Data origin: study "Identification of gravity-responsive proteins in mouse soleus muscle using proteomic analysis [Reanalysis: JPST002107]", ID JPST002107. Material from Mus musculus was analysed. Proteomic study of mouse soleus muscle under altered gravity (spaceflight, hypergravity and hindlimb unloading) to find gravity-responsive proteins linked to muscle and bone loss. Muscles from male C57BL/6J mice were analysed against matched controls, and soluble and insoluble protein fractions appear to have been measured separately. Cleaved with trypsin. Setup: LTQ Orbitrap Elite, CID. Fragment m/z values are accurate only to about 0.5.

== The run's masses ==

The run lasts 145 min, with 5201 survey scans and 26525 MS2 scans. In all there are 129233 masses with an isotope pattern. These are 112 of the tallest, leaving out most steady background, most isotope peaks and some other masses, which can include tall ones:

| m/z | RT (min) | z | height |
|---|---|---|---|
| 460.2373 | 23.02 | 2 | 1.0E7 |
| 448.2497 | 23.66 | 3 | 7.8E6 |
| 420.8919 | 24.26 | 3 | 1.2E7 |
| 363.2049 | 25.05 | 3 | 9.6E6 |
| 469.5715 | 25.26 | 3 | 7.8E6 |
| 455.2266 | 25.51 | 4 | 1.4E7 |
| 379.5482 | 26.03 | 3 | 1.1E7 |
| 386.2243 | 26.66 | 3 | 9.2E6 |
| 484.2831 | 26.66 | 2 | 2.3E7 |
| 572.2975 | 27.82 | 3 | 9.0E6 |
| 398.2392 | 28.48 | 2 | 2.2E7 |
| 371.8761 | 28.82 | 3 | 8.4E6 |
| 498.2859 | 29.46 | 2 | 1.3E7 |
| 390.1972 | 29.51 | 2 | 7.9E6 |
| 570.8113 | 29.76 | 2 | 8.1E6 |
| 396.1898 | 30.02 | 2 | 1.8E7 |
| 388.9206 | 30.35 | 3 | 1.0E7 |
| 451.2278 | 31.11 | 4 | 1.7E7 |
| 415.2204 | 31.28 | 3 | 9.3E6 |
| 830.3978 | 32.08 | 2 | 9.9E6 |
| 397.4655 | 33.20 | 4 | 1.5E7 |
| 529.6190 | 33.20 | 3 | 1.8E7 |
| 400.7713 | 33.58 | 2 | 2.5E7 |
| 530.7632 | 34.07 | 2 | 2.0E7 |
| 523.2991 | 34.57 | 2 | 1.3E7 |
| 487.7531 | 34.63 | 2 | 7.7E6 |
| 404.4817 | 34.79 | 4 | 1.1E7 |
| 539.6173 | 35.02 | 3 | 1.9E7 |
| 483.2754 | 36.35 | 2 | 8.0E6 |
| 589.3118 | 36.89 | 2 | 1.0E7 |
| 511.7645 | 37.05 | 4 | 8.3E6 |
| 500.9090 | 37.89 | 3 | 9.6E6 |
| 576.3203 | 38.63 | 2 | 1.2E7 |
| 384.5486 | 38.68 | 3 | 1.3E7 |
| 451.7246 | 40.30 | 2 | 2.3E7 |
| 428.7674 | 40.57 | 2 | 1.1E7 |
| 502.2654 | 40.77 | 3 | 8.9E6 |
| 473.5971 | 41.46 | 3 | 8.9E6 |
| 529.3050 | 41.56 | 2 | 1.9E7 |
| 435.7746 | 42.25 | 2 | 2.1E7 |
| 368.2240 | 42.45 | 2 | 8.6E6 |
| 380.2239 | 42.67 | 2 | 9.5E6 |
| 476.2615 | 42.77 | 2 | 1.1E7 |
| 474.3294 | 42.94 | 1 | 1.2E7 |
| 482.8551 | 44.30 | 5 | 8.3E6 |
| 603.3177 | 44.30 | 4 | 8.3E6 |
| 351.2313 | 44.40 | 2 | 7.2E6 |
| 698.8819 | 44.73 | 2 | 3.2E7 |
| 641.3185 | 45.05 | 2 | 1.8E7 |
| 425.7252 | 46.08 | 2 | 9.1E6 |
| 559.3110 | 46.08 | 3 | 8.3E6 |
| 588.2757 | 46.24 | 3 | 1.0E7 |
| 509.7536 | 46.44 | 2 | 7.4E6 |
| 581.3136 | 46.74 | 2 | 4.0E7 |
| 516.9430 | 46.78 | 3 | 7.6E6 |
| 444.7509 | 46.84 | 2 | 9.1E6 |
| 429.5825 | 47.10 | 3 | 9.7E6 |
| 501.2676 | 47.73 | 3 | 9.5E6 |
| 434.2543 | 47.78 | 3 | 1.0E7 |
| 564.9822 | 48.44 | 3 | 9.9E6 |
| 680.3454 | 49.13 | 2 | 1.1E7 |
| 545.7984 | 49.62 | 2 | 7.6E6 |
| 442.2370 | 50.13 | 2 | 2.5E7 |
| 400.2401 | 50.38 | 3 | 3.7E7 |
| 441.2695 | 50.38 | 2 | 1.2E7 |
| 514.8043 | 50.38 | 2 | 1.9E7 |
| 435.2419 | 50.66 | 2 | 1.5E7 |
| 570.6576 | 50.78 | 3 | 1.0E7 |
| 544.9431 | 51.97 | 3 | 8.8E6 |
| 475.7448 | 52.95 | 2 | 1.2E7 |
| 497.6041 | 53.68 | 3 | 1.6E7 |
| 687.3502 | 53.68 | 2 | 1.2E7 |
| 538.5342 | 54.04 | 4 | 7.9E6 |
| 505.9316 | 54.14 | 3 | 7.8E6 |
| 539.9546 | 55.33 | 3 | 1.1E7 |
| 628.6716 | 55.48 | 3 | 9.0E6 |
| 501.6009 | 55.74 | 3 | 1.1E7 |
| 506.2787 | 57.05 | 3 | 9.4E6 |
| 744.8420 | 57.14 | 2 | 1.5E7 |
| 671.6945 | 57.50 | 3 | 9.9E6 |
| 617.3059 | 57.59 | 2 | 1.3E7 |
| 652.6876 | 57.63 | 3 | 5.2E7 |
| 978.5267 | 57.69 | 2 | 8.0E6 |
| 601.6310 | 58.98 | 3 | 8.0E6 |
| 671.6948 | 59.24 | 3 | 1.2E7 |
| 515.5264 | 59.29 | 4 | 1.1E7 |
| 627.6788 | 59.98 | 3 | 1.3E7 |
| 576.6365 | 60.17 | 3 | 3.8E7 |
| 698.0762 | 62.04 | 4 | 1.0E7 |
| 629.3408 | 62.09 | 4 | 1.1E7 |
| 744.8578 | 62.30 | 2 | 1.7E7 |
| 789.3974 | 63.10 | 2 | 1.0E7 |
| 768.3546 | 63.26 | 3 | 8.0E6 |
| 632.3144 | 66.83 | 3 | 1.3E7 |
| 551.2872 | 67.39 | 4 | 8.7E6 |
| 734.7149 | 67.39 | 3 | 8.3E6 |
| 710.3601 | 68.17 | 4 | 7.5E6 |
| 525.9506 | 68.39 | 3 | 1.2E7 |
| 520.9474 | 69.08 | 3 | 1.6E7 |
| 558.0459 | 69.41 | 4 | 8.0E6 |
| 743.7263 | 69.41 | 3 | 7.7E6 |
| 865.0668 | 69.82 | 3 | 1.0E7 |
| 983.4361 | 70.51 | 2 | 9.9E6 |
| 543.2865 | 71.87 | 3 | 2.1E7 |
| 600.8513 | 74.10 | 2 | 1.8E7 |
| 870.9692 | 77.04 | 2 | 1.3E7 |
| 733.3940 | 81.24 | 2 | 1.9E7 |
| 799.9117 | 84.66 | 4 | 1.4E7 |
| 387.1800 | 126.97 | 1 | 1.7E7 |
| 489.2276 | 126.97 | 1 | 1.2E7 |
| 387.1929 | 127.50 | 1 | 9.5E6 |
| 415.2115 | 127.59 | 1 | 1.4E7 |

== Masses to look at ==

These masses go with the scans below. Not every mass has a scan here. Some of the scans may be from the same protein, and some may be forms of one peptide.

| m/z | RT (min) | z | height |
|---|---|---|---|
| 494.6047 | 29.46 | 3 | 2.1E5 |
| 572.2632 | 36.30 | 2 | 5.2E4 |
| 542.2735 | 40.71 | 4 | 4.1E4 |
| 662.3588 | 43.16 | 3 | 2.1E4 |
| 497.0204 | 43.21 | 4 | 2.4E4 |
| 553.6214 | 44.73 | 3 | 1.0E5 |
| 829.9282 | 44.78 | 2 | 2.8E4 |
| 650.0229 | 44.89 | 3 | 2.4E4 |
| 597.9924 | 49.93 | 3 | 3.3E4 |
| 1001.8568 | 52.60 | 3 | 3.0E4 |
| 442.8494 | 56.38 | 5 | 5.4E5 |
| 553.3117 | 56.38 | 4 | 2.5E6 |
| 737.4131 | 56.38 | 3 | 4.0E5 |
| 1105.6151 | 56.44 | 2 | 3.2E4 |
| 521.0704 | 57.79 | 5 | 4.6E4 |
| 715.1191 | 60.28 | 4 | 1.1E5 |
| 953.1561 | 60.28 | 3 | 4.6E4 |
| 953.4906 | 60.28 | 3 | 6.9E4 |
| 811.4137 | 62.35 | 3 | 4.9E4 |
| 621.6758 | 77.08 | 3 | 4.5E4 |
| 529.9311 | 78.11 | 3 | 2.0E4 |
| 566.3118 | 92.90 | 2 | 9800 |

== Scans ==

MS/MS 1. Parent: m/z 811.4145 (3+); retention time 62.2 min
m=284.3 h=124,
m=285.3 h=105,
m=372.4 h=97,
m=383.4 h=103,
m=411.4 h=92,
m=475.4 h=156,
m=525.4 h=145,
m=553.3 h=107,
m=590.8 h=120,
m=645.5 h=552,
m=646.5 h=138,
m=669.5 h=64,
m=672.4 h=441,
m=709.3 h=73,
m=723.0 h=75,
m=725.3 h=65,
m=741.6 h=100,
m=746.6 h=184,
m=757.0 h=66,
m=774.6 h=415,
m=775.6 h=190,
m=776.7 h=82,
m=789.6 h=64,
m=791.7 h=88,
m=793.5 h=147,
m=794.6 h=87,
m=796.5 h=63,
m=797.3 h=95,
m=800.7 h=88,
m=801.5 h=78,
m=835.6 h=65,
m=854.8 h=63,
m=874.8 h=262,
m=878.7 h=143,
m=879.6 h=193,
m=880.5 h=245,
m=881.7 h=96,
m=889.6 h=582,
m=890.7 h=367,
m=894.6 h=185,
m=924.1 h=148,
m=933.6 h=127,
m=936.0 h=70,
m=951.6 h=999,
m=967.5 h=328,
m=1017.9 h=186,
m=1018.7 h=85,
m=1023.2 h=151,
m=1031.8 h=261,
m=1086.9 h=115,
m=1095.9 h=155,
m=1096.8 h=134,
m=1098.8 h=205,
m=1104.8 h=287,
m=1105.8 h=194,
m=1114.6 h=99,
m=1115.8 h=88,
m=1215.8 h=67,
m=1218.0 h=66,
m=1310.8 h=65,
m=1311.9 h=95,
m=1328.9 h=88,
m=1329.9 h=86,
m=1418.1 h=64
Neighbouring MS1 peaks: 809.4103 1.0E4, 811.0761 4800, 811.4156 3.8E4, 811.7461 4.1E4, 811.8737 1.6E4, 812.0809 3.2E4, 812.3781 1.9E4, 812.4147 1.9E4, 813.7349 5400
Ranking:
  AGNEQSVHQYTISKDEPLFLR, near certain
From: Nebulin-related-anchoring protein (Nrap, Q80XB4)
Marked peaks:
  372.4 b4+
  645.5 y5+
  646.5 y5+ isotope
  669.5 b7-NH3+
  741.6 y12++
  774.6 y6+
  775.6 y6+ isotope
  796.5 y13-H2O++
  889.6 y7+
  890.7 y7+ isotope
  894.6 b16++
  933.6 b9-H2O+
  951.6 b9+
  967.5 y16++
  1086.9 y18-H2O++ or y9-H2O+
  1095.9 y18++
  1104.8 y9+
  1105.8 y9+ isotope
  1114.6 b10+
  1215.8 b11+
  1218.0 y10+
  1310.8 b12-H2O+

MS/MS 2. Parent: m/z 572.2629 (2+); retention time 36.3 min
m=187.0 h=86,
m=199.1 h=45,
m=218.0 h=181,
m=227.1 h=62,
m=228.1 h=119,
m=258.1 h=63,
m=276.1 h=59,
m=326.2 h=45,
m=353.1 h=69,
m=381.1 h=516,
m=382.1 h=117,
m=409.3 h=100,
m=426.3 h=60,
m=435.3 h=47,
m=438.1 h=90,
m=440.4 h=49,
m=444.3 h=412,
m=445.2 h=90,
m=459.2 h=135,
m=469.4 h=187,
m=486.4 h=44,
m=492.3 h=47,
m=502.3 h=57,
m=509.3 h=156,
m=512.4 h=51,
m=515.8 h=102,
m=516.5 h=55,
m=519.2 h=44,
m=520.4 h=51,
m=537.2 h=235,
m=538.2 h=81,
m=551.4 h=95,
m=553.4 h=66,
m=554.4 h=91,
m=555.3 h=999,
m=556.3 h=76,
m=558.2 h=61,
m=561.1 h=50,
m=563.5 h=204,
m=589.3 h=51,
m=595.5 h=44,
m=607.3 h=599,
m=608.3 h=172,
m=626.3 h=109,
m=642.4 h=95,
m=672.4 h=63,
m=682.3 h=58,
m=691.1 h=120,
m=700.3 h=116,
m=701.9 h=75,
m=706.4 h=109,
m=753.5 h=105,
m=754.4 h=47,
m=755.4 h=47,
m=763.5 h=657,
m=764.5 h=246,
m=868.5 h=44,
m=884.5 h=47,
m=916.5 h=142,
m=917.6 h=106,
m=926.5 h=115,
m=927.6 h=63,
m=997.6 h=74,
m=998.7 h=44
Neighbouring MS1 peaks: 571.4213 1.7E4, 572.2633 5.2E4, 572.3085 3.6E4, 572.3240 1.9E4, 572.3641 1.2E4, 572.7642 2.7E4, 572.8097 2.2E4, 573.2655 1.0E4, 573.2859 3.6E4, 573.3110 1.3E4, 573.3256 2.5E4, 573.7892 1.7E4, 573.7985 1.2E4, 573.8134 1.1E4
Ranking:
  C(cam)GYGVYPAEK, near certain
From: Nebulin-related-anchoring protein (Nrap, Q80XB4)
Marked peaks:
  218.0 b2+
  258.1 y2-H2O+
  276.1 y2+
  353.1 a3+
  381.1 b3+
  382.1 b3+ isotope
  426.3 y4-H2O+
  438.1 b4+
  444.3 y4+
  445.2 y4+ isotope
  492.3 y9++
  509.3 a5+
  519.2 b5-H2O+
  537.2 b5+
  538.2 b5+ isotope
  563.5 prec-H2O++
  589.3 y5-H2O+
  607.3 y5+
  608.3 y5+ isotope
  672.4 a6+
  682.3 b6-H2O+
  700.3 b6+
  706.4 y6+
  763.5 y7+
  764.5 y7+ isotope
  926.5 y8+
  927.6 y8+ isotope
  997.6 b9+
  998.7 b9+ isotope

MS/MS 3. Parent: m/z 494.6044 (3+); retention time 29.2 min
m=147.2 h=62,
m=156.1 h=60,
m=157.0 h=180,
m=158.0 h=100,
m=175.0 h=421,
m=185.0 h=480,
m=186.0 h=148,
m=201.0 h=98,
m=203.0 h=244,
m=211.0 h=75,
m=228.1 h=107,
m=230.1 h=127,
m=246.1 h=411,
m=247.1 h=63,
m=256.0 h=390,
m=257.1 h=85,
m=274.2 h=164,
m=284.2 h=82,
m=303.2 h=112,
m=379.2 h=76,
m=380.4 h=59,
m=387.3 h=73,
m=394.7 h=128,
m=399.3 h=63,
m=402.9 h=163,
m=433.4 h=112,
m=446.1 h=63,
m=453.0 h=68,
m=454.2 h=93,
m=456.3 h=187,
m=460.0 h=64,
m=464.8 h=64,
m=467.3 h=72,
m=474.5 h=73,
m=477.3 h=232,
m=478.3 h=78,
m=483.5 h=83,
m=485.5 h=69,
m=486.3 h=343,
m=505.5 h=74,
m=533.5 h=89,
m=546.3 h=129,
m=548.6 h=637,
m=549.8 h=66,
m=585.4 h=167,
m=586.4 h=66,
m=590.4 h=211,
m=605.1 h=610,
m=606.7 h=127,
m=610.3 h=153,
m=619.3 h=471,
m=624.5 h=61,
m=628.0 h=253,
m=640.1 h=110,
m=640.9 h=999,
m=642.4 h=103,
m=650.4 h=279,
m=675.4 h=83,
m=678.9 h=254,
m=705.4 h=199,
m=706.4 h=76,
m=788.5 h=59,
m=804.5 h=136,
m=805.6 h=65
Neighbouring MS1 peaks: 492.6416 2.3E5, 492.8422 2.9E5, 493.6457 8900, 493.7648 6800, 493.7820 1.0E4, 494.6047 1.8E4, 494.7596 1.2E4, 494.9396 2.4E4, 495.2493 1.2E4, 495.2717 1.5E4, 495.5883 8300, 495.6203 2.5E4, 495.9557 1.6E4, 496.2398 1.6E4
Ranking:
  DSALSTHK(cam)PIEVK, long shot
  DSALSTH(cam)KPIEVK, long shot
  DSALSTHKPIE(cam)VK, long shot
Localization is not certain.
From: Isoform 2 of LIM domain-binding protein 3 (Ldb3, Q9JKS4-2) (or a close relative), if the peptide is right
Marked peaks for the leading candidate:
  147.2 y1+
  175.0 a2+
  185.0 b2-H2O+
  203.0 b2+
  228.1 y2-H2O+
  246.1 y2+
  256.0 b3-H2O+
  274.2 b3+
  387.3 b4+
  454.2 y7++
  456.3 y12+++ or b5-H2O+
  548.6 y9++
  585.4 y5+
  586.4 y5+ isotope
  605.1 y10++
  619.3 b11++
  640.9 y11++

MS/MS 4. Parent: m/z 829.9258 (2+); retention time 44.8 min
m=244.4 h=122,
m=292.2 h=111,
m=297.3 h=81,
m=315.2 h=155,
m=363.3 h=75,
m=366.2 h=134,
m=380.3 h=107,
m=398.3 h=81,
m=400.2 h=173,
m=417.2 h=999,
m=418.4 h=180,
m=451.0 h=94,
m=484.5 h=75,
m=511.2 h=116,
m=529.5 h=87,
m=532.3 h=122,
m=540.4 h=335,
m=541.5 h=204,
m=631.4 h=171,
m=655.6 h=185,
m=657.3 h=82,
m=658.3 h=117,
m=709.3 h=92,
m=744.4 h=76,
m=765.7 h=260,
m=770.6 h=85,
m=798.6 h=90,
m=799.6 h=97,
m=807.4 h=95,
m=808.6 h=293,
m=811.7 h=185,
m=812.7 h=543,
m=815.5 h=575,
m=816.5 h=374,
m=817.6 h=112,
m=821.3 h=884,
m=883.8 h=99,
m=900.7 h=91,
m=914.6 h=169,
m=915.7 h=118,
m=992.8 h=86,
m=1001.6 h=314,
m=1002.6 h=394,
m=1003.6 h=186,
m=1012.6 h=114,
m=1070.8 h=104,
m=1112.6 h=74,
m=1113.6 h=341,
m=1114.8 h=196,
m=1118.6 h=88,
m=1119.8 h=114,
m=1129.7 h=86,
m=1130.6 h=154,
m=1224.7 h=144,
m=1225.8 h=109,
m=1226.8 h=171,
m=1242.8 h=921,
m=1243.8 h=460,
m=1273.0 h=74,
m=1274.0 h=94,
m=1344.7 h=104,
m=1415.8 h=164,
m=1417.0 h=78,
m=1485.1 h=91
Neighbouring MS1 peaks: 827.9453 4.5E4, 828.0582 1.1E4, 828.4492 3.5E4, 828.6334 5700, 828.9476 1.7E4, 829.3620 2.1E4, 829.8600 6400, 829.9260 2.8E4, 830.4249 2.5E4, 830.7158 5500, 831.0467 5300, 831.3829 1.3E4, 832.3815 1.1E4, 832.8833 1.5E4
Ranking:
  ENATLTELRVDNQR, near certain
From: Tropomodulin-4 (Tmod4, Q9JLH8)
Marked peaks:
  297.3 b3-H2O+
  315.2 b3+
  398.3 b4-H2O+
  417.2 y3+
  418.4 y3+ isotope
  451.0 y7++
  532.3 y4+
  631.4 y5+
  765.7 y13++
  821.3 prec-H2O++
  900.7 y7+
  1012.6 y8-NH3+
  1112.6 y9-H2O+
  1113.6 y9-NH3+
  1114.8 y9-NH3+ isotope
  1130.6 y9+
  1224.7 b11-H2O+
  1226.8 y10-NH3+
  1242.8 b11+
  1243.8 y10+
  1344.7 y11+
  1415.8 y12+
  1417.0 y12+ isotope

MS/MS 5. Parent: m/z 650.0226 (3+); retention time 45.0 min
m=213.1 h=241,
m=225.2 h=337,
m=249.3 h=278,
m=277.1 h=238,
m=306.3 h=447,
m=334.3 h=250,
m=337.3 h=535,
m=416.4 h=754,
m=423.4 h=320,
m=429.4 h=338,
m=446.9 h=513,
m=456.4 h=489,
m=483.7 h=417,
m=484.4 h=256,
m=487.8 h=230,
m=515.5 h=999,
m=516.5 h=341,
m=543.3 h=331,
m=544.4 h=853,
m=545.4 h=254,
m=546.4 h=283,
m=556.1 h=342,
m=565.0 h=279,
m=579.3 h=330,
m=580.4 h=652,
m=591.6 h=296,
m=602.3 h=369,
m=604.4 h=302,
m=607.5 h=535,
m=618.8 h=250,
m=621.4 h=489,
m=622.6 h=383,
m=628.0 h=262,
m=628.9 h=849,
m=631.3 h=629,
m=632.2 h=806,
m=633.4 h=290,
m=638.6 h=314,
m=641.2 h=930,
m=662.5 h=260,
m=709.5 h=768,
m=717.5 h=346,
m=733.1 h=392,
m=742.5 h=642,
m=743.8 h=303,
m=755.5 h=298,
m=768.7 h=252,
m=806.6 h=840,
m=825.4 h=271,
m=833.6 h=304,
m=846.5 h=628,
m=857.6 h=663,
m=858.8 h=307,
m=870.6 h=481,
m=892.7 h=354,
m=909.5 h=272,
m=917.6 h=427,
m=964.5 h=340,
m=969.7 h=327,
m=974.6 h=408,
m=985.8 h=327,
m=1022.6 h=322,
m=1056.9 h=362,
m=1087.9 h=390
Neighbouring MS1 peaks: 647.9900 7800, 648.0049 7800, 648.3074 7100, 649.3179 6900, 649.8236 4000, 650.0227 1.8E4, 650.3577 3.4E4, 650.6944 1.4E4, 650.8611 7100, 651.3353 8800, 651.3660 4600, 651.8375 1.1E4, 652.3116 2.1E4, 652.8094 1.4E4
Ranking:
  GAAHFHSLAAQDNLVLKR, near certain
From: Nebulin-related-anchoring protein (Nrap, Q80XB4)
Marked peaks:
  337.3 b4+
  416.4 y3+
  446.9 b9++
  484.4 b5+
  515.5 y4+
  516.5 y4+ isotope
  546.4 b11++
  621.4 b6+
  717.5 b14++
  733.1 y13++
  742.5 y6+
  806.6 y14++
  857.6 y7+
  858.8 y7+ isotope
  985.8 y8+

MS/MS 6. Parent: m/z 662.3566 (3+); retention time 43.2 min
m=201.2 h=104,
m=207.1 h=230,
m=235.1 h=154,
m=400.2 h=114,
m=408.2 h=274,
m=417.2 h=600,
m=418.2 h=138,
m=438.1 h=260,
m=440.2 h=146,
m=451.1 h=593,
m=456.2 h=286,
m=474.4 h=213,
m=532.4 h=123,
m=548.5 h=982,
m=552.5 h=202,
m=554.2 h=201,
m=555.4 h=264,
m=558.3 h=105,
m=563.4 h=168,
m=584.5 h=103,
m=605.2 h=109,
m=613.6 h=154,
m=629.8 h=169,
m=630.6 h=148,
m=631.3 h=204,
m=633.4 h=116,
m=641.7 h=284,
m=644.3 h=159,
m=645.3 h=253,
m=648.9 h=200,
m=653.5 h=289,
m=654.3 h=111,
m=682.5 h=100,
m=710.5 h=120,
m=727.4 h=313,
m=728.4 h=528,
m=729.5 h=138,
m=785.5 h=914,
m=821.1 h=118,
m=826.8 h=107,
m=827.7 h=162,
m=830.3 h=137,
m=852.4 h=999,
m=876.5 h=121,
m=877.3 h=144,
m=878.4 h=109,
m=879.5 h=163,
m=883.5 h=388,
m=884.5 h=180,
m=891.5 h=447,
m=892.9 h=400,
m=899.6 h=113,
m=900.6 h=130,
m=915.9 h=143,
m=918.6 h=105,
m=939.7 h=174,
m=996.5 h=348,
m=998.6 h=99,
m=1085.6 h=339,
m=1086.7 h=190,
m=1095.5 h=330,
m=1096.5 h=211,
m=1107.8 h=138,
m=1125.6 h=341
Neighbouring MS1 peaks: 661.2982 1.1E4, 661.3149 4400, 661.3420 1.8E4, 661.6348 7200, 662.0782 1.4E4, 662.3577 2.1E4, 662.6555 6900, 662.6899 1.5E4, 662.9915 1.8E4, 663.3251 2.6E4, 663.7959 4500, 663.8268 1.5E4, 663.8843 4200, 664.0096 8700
Compared with scan 4, this peptide measures about 326.21 Da heavier. The peaks in common include that scan's y3+, y4+, y5+, y7+ and y7++.
Ranking:
  AVRENATLTELRVDNQR, very likely
From: Tropomodulin-4 (Tmod4, Q9JLH8)
Marked peaks:
  400.2 y3-NH3+
  417.2 y3+
  418.2 y3+ isotope
  451.1 y7++
  456.2 b4+
  532.4 y4+
  631.3 y5+
  727.4 b13++
  830.3 y14++
  900.6 y7+
  1085.6 b10+
  1086.7 b10+ isotope

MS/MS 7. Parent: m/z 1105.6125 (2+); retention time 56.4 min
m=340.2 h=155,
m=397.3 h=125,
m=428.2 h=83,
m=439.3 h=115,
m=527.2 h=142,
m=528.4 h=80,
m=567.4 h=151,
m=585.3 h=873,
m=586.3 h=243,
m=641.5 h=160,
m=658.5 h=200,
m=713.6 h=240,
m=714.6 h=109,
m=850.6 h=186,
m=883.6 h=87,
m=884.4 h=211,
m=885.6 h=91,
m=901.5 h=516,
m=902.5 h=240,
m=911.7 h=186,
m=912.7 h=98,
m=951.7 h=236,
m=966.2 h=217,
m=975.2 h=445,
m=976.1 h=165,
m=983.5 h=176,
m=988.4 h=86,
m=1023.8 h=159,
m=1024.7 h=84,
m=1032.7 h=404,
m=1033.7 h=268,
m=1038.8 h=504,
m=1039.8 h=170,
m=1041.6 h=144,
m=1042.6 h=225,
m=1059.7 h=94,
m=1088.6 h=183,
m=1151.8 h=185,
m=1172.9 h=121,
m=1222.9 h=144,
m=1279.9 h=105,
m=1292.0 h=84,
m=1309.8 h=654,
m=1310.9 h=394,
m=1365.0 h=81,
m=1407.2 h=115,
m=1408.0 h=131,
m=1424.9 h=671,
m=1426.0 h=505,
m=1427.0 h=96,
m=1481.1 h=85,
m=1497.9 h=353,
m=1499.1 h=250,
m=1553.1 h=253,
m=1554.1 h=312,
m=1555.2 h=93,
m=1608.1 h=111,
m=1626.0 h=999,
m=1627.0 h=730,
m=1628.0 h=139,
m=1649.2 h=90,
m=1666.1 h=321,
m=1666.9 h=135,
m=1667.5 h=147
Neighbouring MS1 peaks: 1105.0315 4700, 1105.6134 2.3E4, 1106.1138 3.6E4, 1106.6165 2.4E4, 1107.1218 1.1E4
Ranking:
  FNPSVLKDSALSTHKPIEVK, near certain
From: Isoform 2 of LIM domain-binding protein 3 (Ldb3, Q9JKS4-2) (or a close relative)
Marked peaks:
  428.2 b4-H2O+
  567.4 y5-H2O+ or y10-H2O++
  585.3 y5+
  586.3 y5+ isotope
  641.5 b6-NH3+
  658.5 b6+
  713.6 y6+
  714.6 y6+ isotope
  850.6 y7+
  883.6 b8-H2O+
  901.5 b8+
  902.5 b8+ isotope
  951.7 y8+
  975.2 y18++
  1038.8 y9+
  1039.8 y9+ isotope
  1041.6 b10-H2O+
  1042.6 b10-NH3+
  1059.7 b10+
  1151.8 y10+
  1172.9 b11+
  1222.9 y11+
  1309.8 y12+
  1310.9 y12+ isotope
  1424.9 y13+
  1426.0 y13+ isotope
  1497.9 b14+
  1553.1 y14+
  1626.0 b15+
  1627.0 b15+ isotope
  1666.1 y15+

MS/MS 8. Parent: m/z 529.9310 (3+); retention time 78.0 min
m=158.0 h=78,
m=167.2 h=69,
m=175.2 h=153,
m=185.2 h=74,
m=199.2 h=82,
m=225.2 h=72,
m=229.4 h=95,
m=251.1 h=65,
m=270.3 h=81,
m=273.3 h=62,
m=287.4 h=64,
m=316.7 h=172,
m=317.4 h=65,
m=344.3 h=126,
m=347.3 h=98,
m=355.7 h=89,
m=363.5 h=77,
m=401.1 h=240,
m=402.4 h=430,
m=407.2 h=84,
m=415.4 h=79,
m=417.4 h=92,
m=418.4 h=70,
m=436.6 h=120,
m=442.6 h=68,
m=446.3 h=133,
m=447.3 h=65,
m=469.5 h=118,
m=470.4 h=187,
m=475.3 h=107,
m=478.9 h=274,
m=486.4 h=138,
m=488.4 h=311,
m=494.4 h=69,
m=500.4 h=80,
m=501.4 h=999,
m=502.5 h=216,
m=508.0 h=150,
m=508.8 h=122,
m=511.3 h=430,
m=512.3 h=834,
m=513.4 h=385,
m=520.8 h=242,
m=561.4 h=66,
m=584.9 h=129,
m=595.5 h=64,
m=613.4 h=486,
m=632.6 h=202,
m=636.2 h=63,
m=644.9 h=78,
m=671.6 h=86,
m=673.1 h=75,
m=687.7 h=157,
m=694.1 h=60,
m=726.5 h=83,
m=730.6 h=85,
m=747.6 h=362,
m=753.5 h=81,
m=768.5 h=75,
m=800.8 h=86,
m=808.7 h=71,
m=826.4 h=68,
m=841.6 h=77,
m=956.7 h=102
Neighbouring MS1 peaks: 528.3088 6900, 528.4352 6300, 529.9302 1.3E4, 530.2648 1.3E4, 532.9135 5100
Ranking:
  THFNLPMDMVNLR, near certain
From: Nebulin-related-anchoring protein (Nrap, Q80XB4)
Marked peaks:
  175.2 y1+
  270.3 y2-H2O+
  355.7 b6++
  402.4 y3+
  478.9 b8++
  488.4 y8++
  500.4 b4+
  501.4 y4+
  502.5 y4+ isotope
  584.9 b10-H2O++
  595.5 b5-H2O+
  613.4 b5+
  632.6 y5+
  747.6 y6+
  841.6 b7+
  956.7 b8+

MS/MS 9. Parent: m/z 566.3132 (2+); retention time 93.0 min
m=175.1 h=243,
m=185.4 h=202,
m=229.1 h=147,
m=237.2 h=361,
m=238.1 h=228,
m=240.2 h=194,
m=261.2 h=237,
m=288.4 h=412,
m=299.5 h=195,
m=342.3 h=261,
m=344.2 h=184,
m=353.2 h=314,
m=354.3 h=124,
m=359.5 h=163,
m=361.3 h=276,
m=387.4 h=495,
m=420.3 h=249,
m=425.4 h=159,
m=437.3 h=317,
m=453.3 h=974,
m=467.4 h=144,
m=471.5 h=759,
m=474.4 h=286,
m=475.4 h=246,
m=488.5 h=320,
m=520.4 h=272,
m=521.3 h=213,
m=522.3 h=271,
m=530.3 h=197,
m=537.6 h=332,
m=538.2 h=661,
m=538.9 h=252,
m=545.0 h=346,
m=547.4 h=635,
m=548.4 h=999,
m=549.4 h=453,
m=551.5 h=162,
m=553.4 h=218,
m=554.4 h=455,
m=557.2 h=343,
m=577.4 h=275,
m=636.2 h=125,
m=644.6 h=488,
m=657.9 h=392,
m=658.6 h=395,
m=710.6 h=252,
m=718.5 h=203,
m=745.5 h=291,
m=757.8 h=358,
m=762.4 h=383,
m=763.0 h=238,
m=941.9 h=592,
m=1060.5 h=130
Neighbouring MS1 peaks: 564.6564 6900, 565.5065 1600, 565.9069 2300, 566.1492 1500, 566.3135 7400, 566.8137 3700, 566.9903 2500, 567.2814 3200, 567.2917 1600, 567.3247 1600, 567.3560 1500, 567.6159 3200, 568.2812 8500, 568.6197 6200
Ranking:
  (carb)-FPVTGLIEGR, very likely
From: Myomesin-1 (Myom1, Q62234)
Marked peaks:
  175.1 y1+
  288.4 b2+
  359.5 a3+
  361.3 y3+
  387.4 b3+
  471.5 y9++
  474.4 y4+
  488.5 b4+
  557.2 prec-H2O++
  644.6 y6+
  658.6 b6+
  745.5 y7+
  941.9 y9+

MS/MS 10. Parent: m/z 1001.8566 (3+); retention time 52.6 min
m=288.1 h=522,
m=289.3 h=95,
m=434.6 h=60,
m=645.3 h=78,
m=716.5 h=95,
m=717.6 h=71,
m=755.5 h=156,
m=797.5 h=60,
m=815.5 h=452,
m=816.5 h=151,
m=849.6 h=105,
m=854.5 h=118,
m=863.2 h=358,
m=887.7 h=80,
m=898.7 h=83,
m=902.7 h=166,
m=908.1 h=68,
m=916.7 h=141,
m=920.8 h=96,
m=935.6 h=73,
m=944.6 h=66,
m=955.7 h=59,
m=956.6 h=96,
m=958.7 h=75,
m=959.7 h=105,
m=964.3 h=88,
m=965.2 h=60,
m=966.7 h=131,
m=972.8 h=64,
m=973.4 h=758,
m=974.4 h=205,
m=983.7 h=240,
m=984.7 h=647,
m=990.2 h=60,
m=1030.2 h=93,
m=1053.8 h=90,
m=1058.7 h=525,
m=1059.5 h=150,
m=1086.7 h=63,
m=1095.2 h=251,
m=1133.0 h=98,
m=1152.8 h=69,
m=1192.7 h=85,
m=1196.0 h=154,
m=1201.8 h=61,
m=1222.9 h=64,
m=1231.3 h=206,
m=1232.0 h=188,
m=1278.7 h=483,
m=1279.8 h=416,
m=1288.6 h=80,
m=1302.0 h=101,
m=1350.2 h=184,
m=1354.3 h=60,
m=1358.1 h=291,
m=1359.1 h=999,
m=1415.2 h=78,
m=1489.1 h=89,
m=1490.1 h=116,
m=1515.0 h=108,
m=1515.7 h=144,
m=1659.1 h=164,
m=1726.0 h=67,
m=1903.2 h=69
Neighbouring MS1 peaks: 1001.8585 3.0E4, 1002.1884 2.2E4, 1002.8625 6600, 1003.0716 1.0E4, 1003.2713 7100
Ranking:
  KAQTLASDQ(deam)DYRHPLPQHTVLAEDLR, toss-up
  KAQ(deam)TLASDQDYRHPLPQHTVLAEDLR, long shot
  KAQTLASDQDYR(cit)HPLPQHTVLAEDLR, long shot
  KAQTLASDQDYRHPLPQ(deam)HTVLAEDLR, long shot
Localization is not certain.
From: Nebulin-related-anchoring protein (Nrap, Q80XB4), if the peptide is right
Marked peaks for the leading candidate:
  288.1 y2+
  716.5 y6+
  815.5 y7+ or b8+
  854.5 b15-H2O++
  863.2 b15++
  935.6 y24+++
  944.6 b9+
  973.4 y16++
  1053.8 y9+
  1095.2 y18++ or b19++
  1152.8 y19++
  1196.0 y20++
  1232.0 y21++
  1278.7 y11+
  1279.8 y11+ isotope
  1288.6 y22++
  1359.1 b24++
  1415.2 b25++
  1515.7 b13+
  1726.0 b15+

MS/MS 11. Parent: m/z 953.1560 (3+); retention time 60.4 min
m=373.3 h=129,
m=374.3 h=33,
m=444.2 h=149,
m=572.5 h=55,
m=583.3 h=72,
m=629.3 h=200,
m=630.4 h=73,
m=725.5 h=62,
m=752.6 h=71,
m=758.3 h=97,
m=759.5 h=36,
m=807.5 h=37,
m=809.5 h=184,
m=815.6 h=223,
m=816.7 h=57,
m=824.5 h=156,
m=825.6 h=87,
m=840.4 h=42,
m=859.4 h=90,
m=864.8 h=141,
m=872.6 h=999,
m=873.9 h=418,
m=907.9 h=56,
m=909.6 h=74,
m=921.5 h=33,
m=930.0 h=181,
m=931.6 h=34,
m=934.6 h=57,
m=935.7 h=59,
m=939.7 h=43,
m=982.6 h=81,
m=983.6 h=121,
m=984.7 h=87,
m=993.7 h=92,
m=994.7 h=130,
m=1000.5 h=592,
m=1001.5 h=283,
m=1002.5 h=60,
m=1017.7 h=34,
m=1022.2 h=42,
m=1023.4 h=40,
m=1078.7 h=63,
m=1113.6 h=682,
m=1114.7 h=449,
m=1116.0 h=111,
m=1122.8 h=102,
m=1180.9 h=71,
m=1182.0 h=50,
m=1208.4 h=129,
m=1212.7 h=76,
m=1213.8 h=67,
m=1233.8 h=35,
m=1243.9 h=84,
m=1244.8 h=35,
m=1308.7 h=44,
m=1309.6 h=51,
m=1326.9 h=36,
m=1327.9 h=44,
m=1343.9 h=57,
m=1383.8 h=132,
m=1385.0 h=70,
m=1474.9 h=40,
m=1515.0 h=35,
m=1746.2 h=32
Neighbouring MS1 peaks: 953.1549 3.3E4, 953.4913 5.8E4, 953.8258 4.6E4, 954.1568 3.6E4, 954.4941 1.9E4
Ranking:
  AGIPKEEVKEVYMGNVIQGGEGQAPTR, near certain
From: Acetyl-CoA acetyltransferase, mitochondrial (Acat1, Q8QZT1)
Marked peaks:
  373.3 y3+
  374.3 y3+ isotope
  444.2 y4+
  572.5 y5+
  629.3 y6+
  630.4 y6+ isotope
  725.5 b7+
  758.3 y7+ or y15++
  807.5 b8-NH3+
  815.6 y8+
  816.7 y8+ isotope
  824.5 b8+
  825.6 b8+ isotope
  872.6 y9+
  930.0 b17++ or y26+++
  934.6 b9-H2O+
  935.7 b9-NH3+
  982.6 y10-H2O+
  983.6 y10-NH3+
  984.7 y10-NH3+ isotope
  993.7 b18++
  1000.5 y10+
  1001.5 y10+ isotope
  1017.7 y19++
  1022.2 b19++
  1113.6 y11+
  1114.7 y11+ isotope
  1122.8 y21-H2O++
  1180.9 b11+
  1182.0 b11+ isotope
  1212.7 y12+
  1213.8 y12+ isotope
  1343.9 b12+
  1383.8 y14+
  1385.0 y14+ isotope
  1474.9 b13+

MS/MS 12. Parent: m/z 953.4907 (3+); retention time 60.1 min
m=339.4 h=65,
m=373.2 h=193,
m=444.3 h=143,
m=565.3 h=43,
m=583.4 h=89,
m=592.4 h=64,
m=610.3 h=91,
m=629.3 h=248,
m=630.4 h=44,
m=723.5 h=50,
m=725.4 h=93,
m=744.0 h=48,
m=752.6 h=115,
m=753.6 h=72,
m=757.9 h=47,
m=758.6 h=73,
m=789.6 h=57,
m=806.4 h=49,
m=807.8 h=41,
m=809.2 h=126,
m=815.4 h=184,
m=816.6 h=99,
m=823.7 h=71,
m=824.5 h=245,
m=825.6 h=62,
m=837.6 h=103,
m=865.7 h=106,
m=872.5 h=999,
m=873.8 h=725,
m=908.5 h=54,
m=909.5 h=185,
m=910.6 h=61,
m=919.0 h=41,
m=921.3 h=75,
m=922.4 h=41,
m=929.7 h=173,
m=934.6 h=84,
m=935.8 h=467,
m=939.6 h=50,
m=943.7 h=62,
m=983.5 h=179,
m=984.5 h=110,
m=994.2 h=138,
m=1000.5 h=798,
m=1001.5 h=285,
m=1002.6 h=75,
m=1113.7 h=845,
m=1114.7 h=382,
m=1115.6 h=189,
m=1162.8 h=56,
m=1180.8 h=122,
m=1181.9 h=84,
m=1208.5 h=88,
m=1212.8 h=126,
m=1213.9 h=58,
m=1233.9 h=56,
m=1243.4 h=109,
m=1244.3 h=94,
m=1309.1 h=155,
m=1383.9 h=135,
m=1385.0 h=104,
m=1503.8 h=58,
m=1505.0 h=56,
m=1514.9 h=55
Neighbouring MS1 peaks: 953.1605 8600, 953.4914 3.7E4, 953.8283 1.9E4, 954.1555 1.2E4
Ranking:
  AGIPKEEVKEVYMGNVIQGGEGQAPTR at M+1, toss-up
  AGIPKEEVKEVYMGN(deam)VIQGGEGQAPTR, long shot
The extra dalton could be deamidation or an isotope peak.
From: Acetyl-CoA acetyltransferase, mitochondrial (Acat1, Q8QZT1), if the peptide is right
Marked peaks for the leading candidate:
  339.4 b4+
  373.2 y3+
  444.3 y4+
  629.3 y6+
  630.4 y6+ isotope
  725.4 b7+
  815.4 y8+
  823.7 b15++
  824.5 b8+
  825.6 b8+ isotope
  872.5 y9+
  929.7 b17++ or y26+++
  934.6 b9-H2O+
  983.5 y10-NH3+
  984.5 y10-NH3+ isotope
  1000.5 y10+
  1001.5 y10+ isotope
  1113.7 y11+
  1114.7 y11+ isotope
  1180.8 b11+
  1181.9 b11+ isotope
  1212.8 y12+
  1213.9 y12+ isotope
  1243.4 b24++
  1309.1 y24++
  1383.9 y14+
  1385.0 y14+ isotope

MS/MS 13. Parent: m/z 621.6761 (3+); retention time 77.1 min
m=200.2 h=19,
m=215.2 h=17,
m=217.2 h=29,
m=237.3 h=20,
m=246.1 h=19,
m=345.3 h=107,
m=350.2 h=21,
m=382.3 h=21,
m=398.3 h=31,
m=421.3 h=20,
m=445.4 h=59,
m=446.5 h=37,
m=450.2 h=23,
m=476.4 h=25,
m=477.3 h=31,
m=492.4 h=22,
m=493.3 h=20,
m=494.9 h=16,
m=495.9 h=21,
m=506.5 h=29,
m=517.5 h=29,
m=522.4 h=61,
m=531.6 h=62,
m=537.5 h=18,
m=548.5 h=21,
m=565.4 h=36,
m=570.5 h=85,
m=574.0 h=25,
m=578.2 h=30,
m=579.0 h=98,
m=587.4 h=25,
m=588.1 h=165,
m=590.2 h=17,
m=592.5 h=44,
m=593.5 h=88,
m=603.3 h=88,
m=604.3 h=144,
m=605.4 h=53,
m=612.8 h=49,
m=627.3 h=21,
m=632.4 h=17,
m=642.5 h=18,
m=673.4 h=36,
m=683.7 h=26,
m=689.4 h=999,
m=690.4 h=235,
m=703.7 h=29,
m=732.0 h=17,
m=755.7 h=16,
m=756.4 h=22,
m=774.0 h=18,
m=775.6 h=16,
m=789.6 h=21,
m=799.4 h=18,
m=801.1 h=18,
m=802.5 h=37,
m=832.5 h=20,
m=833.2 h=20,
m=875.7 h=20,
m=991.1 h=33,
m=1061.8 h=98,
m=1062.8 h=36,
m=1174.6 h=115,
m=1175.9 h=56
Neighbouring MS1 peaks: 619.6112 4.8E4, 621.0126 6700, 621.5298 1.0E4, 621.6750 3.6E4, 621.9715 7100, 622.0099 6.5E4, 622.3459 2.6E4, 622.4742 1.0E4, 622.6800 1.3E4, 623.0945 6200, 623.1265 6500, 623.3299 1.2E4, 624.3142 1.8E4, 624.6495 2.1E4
Ranking:
  AQGYKLTIDALPFQAAR, near certain
From: Nebulin-related-anchoring protein (Nrap, Q80XB4)
Marked peaks:
  345.3 y6++
  445.4 y4+
  495.9 b9++
  548.5 b5+
  579.0 b11-H2O++
  588.1 b11++
  592.5 y5+
  689.4 y6+
  690.4 y6+ isotope
  802.5 y7+
  832.5 y15++
  875.7 b8+
  1061.8 b10+
  1062.8 b10+ isotope
  1174.6 b11+

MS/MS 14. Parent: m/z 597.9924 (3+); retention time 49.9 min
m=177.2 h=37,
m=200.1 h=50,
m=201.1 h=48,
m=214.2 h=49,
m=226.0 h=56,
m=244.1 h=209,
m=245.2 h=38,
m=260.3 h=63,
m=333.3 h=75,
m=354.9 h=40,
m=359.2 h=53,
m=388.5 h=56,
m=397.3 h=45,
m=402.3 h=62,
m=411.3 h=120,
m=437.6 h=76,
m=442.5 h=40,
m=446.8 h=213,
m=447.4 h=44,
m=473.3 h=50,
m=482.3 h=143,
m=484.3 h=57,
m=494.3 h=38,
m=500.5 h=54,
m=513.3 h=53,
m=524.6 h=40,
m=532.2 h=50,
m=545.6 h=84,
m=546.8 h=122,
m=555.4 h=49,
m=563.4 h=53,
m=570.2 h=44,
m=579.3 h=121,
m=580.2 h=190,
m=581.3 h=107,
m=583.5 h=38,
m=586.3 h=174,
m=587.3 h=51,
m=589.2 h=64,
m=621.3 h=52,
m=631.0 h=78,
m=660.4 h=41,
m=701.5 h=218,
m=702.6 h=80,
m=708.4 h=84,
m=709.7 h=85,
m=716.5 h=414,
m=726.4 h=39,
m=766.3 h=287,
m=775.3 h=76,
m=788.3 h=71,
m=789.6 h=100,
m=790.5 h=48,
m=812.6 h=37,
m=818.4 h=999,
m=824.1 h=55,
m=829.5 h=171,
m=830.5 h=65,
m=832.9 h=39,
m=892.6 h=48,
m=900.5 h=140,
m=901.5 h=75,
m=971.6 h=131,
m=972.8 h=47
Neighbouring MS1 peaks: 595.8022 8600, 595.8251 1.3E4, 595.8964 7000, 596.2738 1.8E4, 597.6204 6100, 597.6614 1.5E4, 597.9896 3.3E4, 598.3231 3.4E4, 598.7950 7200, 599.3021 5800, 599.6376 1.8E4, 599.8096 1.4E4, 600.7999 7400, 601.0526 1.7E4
Compared with scan 5, this peptide measures about 156.09 Da lighter. Shared peaks include scan 5's b5+, b6+, b9++ and b11++. Shifted by that mass: scan 5's y3+ to 260.3 (y2+ here), y4+ to 359.2 (y3+ here), y7+ to 701.5 (y6+ here), y8+ to 829.5 (y7+ here).
Ranking:
  GAAHFHSLAAQDNLVLK, very likely
From: Nebulin-related-anchoring protein (Nrap, Q80XB4)
Marked peaks:
  200.1 b3+
  260.3 y2+
  359.2 y3+
  411.3 b8++
  446.8 b9++
  482.3 b10++
  484.3 b5+
  546.8 b11++
  579.3 y16+++
  586.3 y11++ or y5+
  621.3 b6+
  701.5 y6+
  702.6 y6+ isotope
  708.4 b7+ or b14-H2O++
  829.5 y7+
  830.5 y7+ isotope
  892.6 b9+
  900.5 y8+
  901.5 y8+ isotope
  971.6 y9+
  972.8 y9+ isotope

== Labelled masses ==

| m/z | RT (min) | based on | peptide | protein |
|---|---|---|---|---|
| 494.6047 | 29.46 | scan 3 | DSALSTHK(cam)PIEVK (only a guess) | Ldb3 (or a close relative), if the peptide is right |
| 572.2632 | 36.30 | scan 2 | C(cam)GYGVYPAEK | Nrap |
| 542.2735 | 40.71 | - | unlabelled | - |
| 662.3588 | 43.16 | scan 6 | AVRENATLTELRVDNQR | Tmod4 |
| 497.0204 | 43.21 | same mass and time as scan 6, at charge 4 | AVRENATLTELRVDNQR | Tmod4 |
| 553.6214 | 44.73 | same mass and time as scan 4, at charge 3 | ENATLTELRVDNQR | Tmod4 |
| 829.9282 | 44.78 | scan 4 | ENATLTELRVDNQR | Tmod4 |
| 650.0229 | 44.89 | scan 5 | GAAHFHSLAAQDNLVLKR | Nrap |
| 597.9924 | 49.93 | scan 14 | GAAHFHSLAAQDNLVLK | Nrap |
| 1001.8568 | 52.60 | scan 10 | KAQTLASDQ(deam)DYRHPLPQHTVLAEDLR (only a guess) | Nrap, if the peptide is right |
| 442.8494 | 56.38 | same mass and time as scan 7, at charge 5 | FNPSVLKDSALSTHKPIEVK | Ldb3 (or a close relative) |
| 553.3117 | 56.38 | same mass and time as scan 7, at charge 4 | FNPSVLKDSALSTHKPIEVK | Ldb3 (or a close relative) |
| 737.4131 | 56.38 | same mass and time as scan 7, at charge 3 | FNPSVLKDSALSTHKPIEVK | Ldb3 (or a close relative) |
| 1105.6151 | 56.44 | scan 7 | FNPSVLKDSALSTHKPIEVK | Ldb3 (or a close relative) |
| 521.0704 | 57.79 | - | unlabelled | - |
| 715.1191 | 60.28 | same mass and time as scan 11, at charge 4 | AGIPKEEVKEVYMGNVIQGGEGQAPTR | Acat1 |
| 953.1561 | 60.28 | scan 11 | AGIPKEEVKEVYMGNVIQGGEGQAPTR | Acat1 |
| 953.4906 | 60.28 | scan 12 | AGIPKEEVKEVYMGNVIQGGEGQAPTR at M+1 (only a guess) | Acat1, if the peptide is right |
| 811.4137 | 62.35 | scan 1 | AGNEQSVHQYTISKDEPLFLR | Nrap |
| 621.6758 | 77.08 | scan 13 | AQGYKLTIDALPFQAAR | Nrap |
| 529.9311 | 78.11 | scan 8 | THFNLPMDMVNLR | Nrap |
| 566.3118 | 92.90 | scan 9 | (carb)-FPVTGLIEGR | Myom1 |

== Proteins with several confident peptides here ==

- Scans 1, 2, 5, 8, 13 and 14: 6 peptides of Nebulin-related-anchoring protein (Nrap, Q80XB4). These scans cover residues 9-18, 340-357, 623-635, 750-770 and 1278-1294 of its 1728 residues. Scan 10 may belong here too.
- Scans 4 and 6: 2 peptides of Tropomodulin-4 (Tmod4, Q9JLH8). These scans cover residues 275-291 of its 345 residues.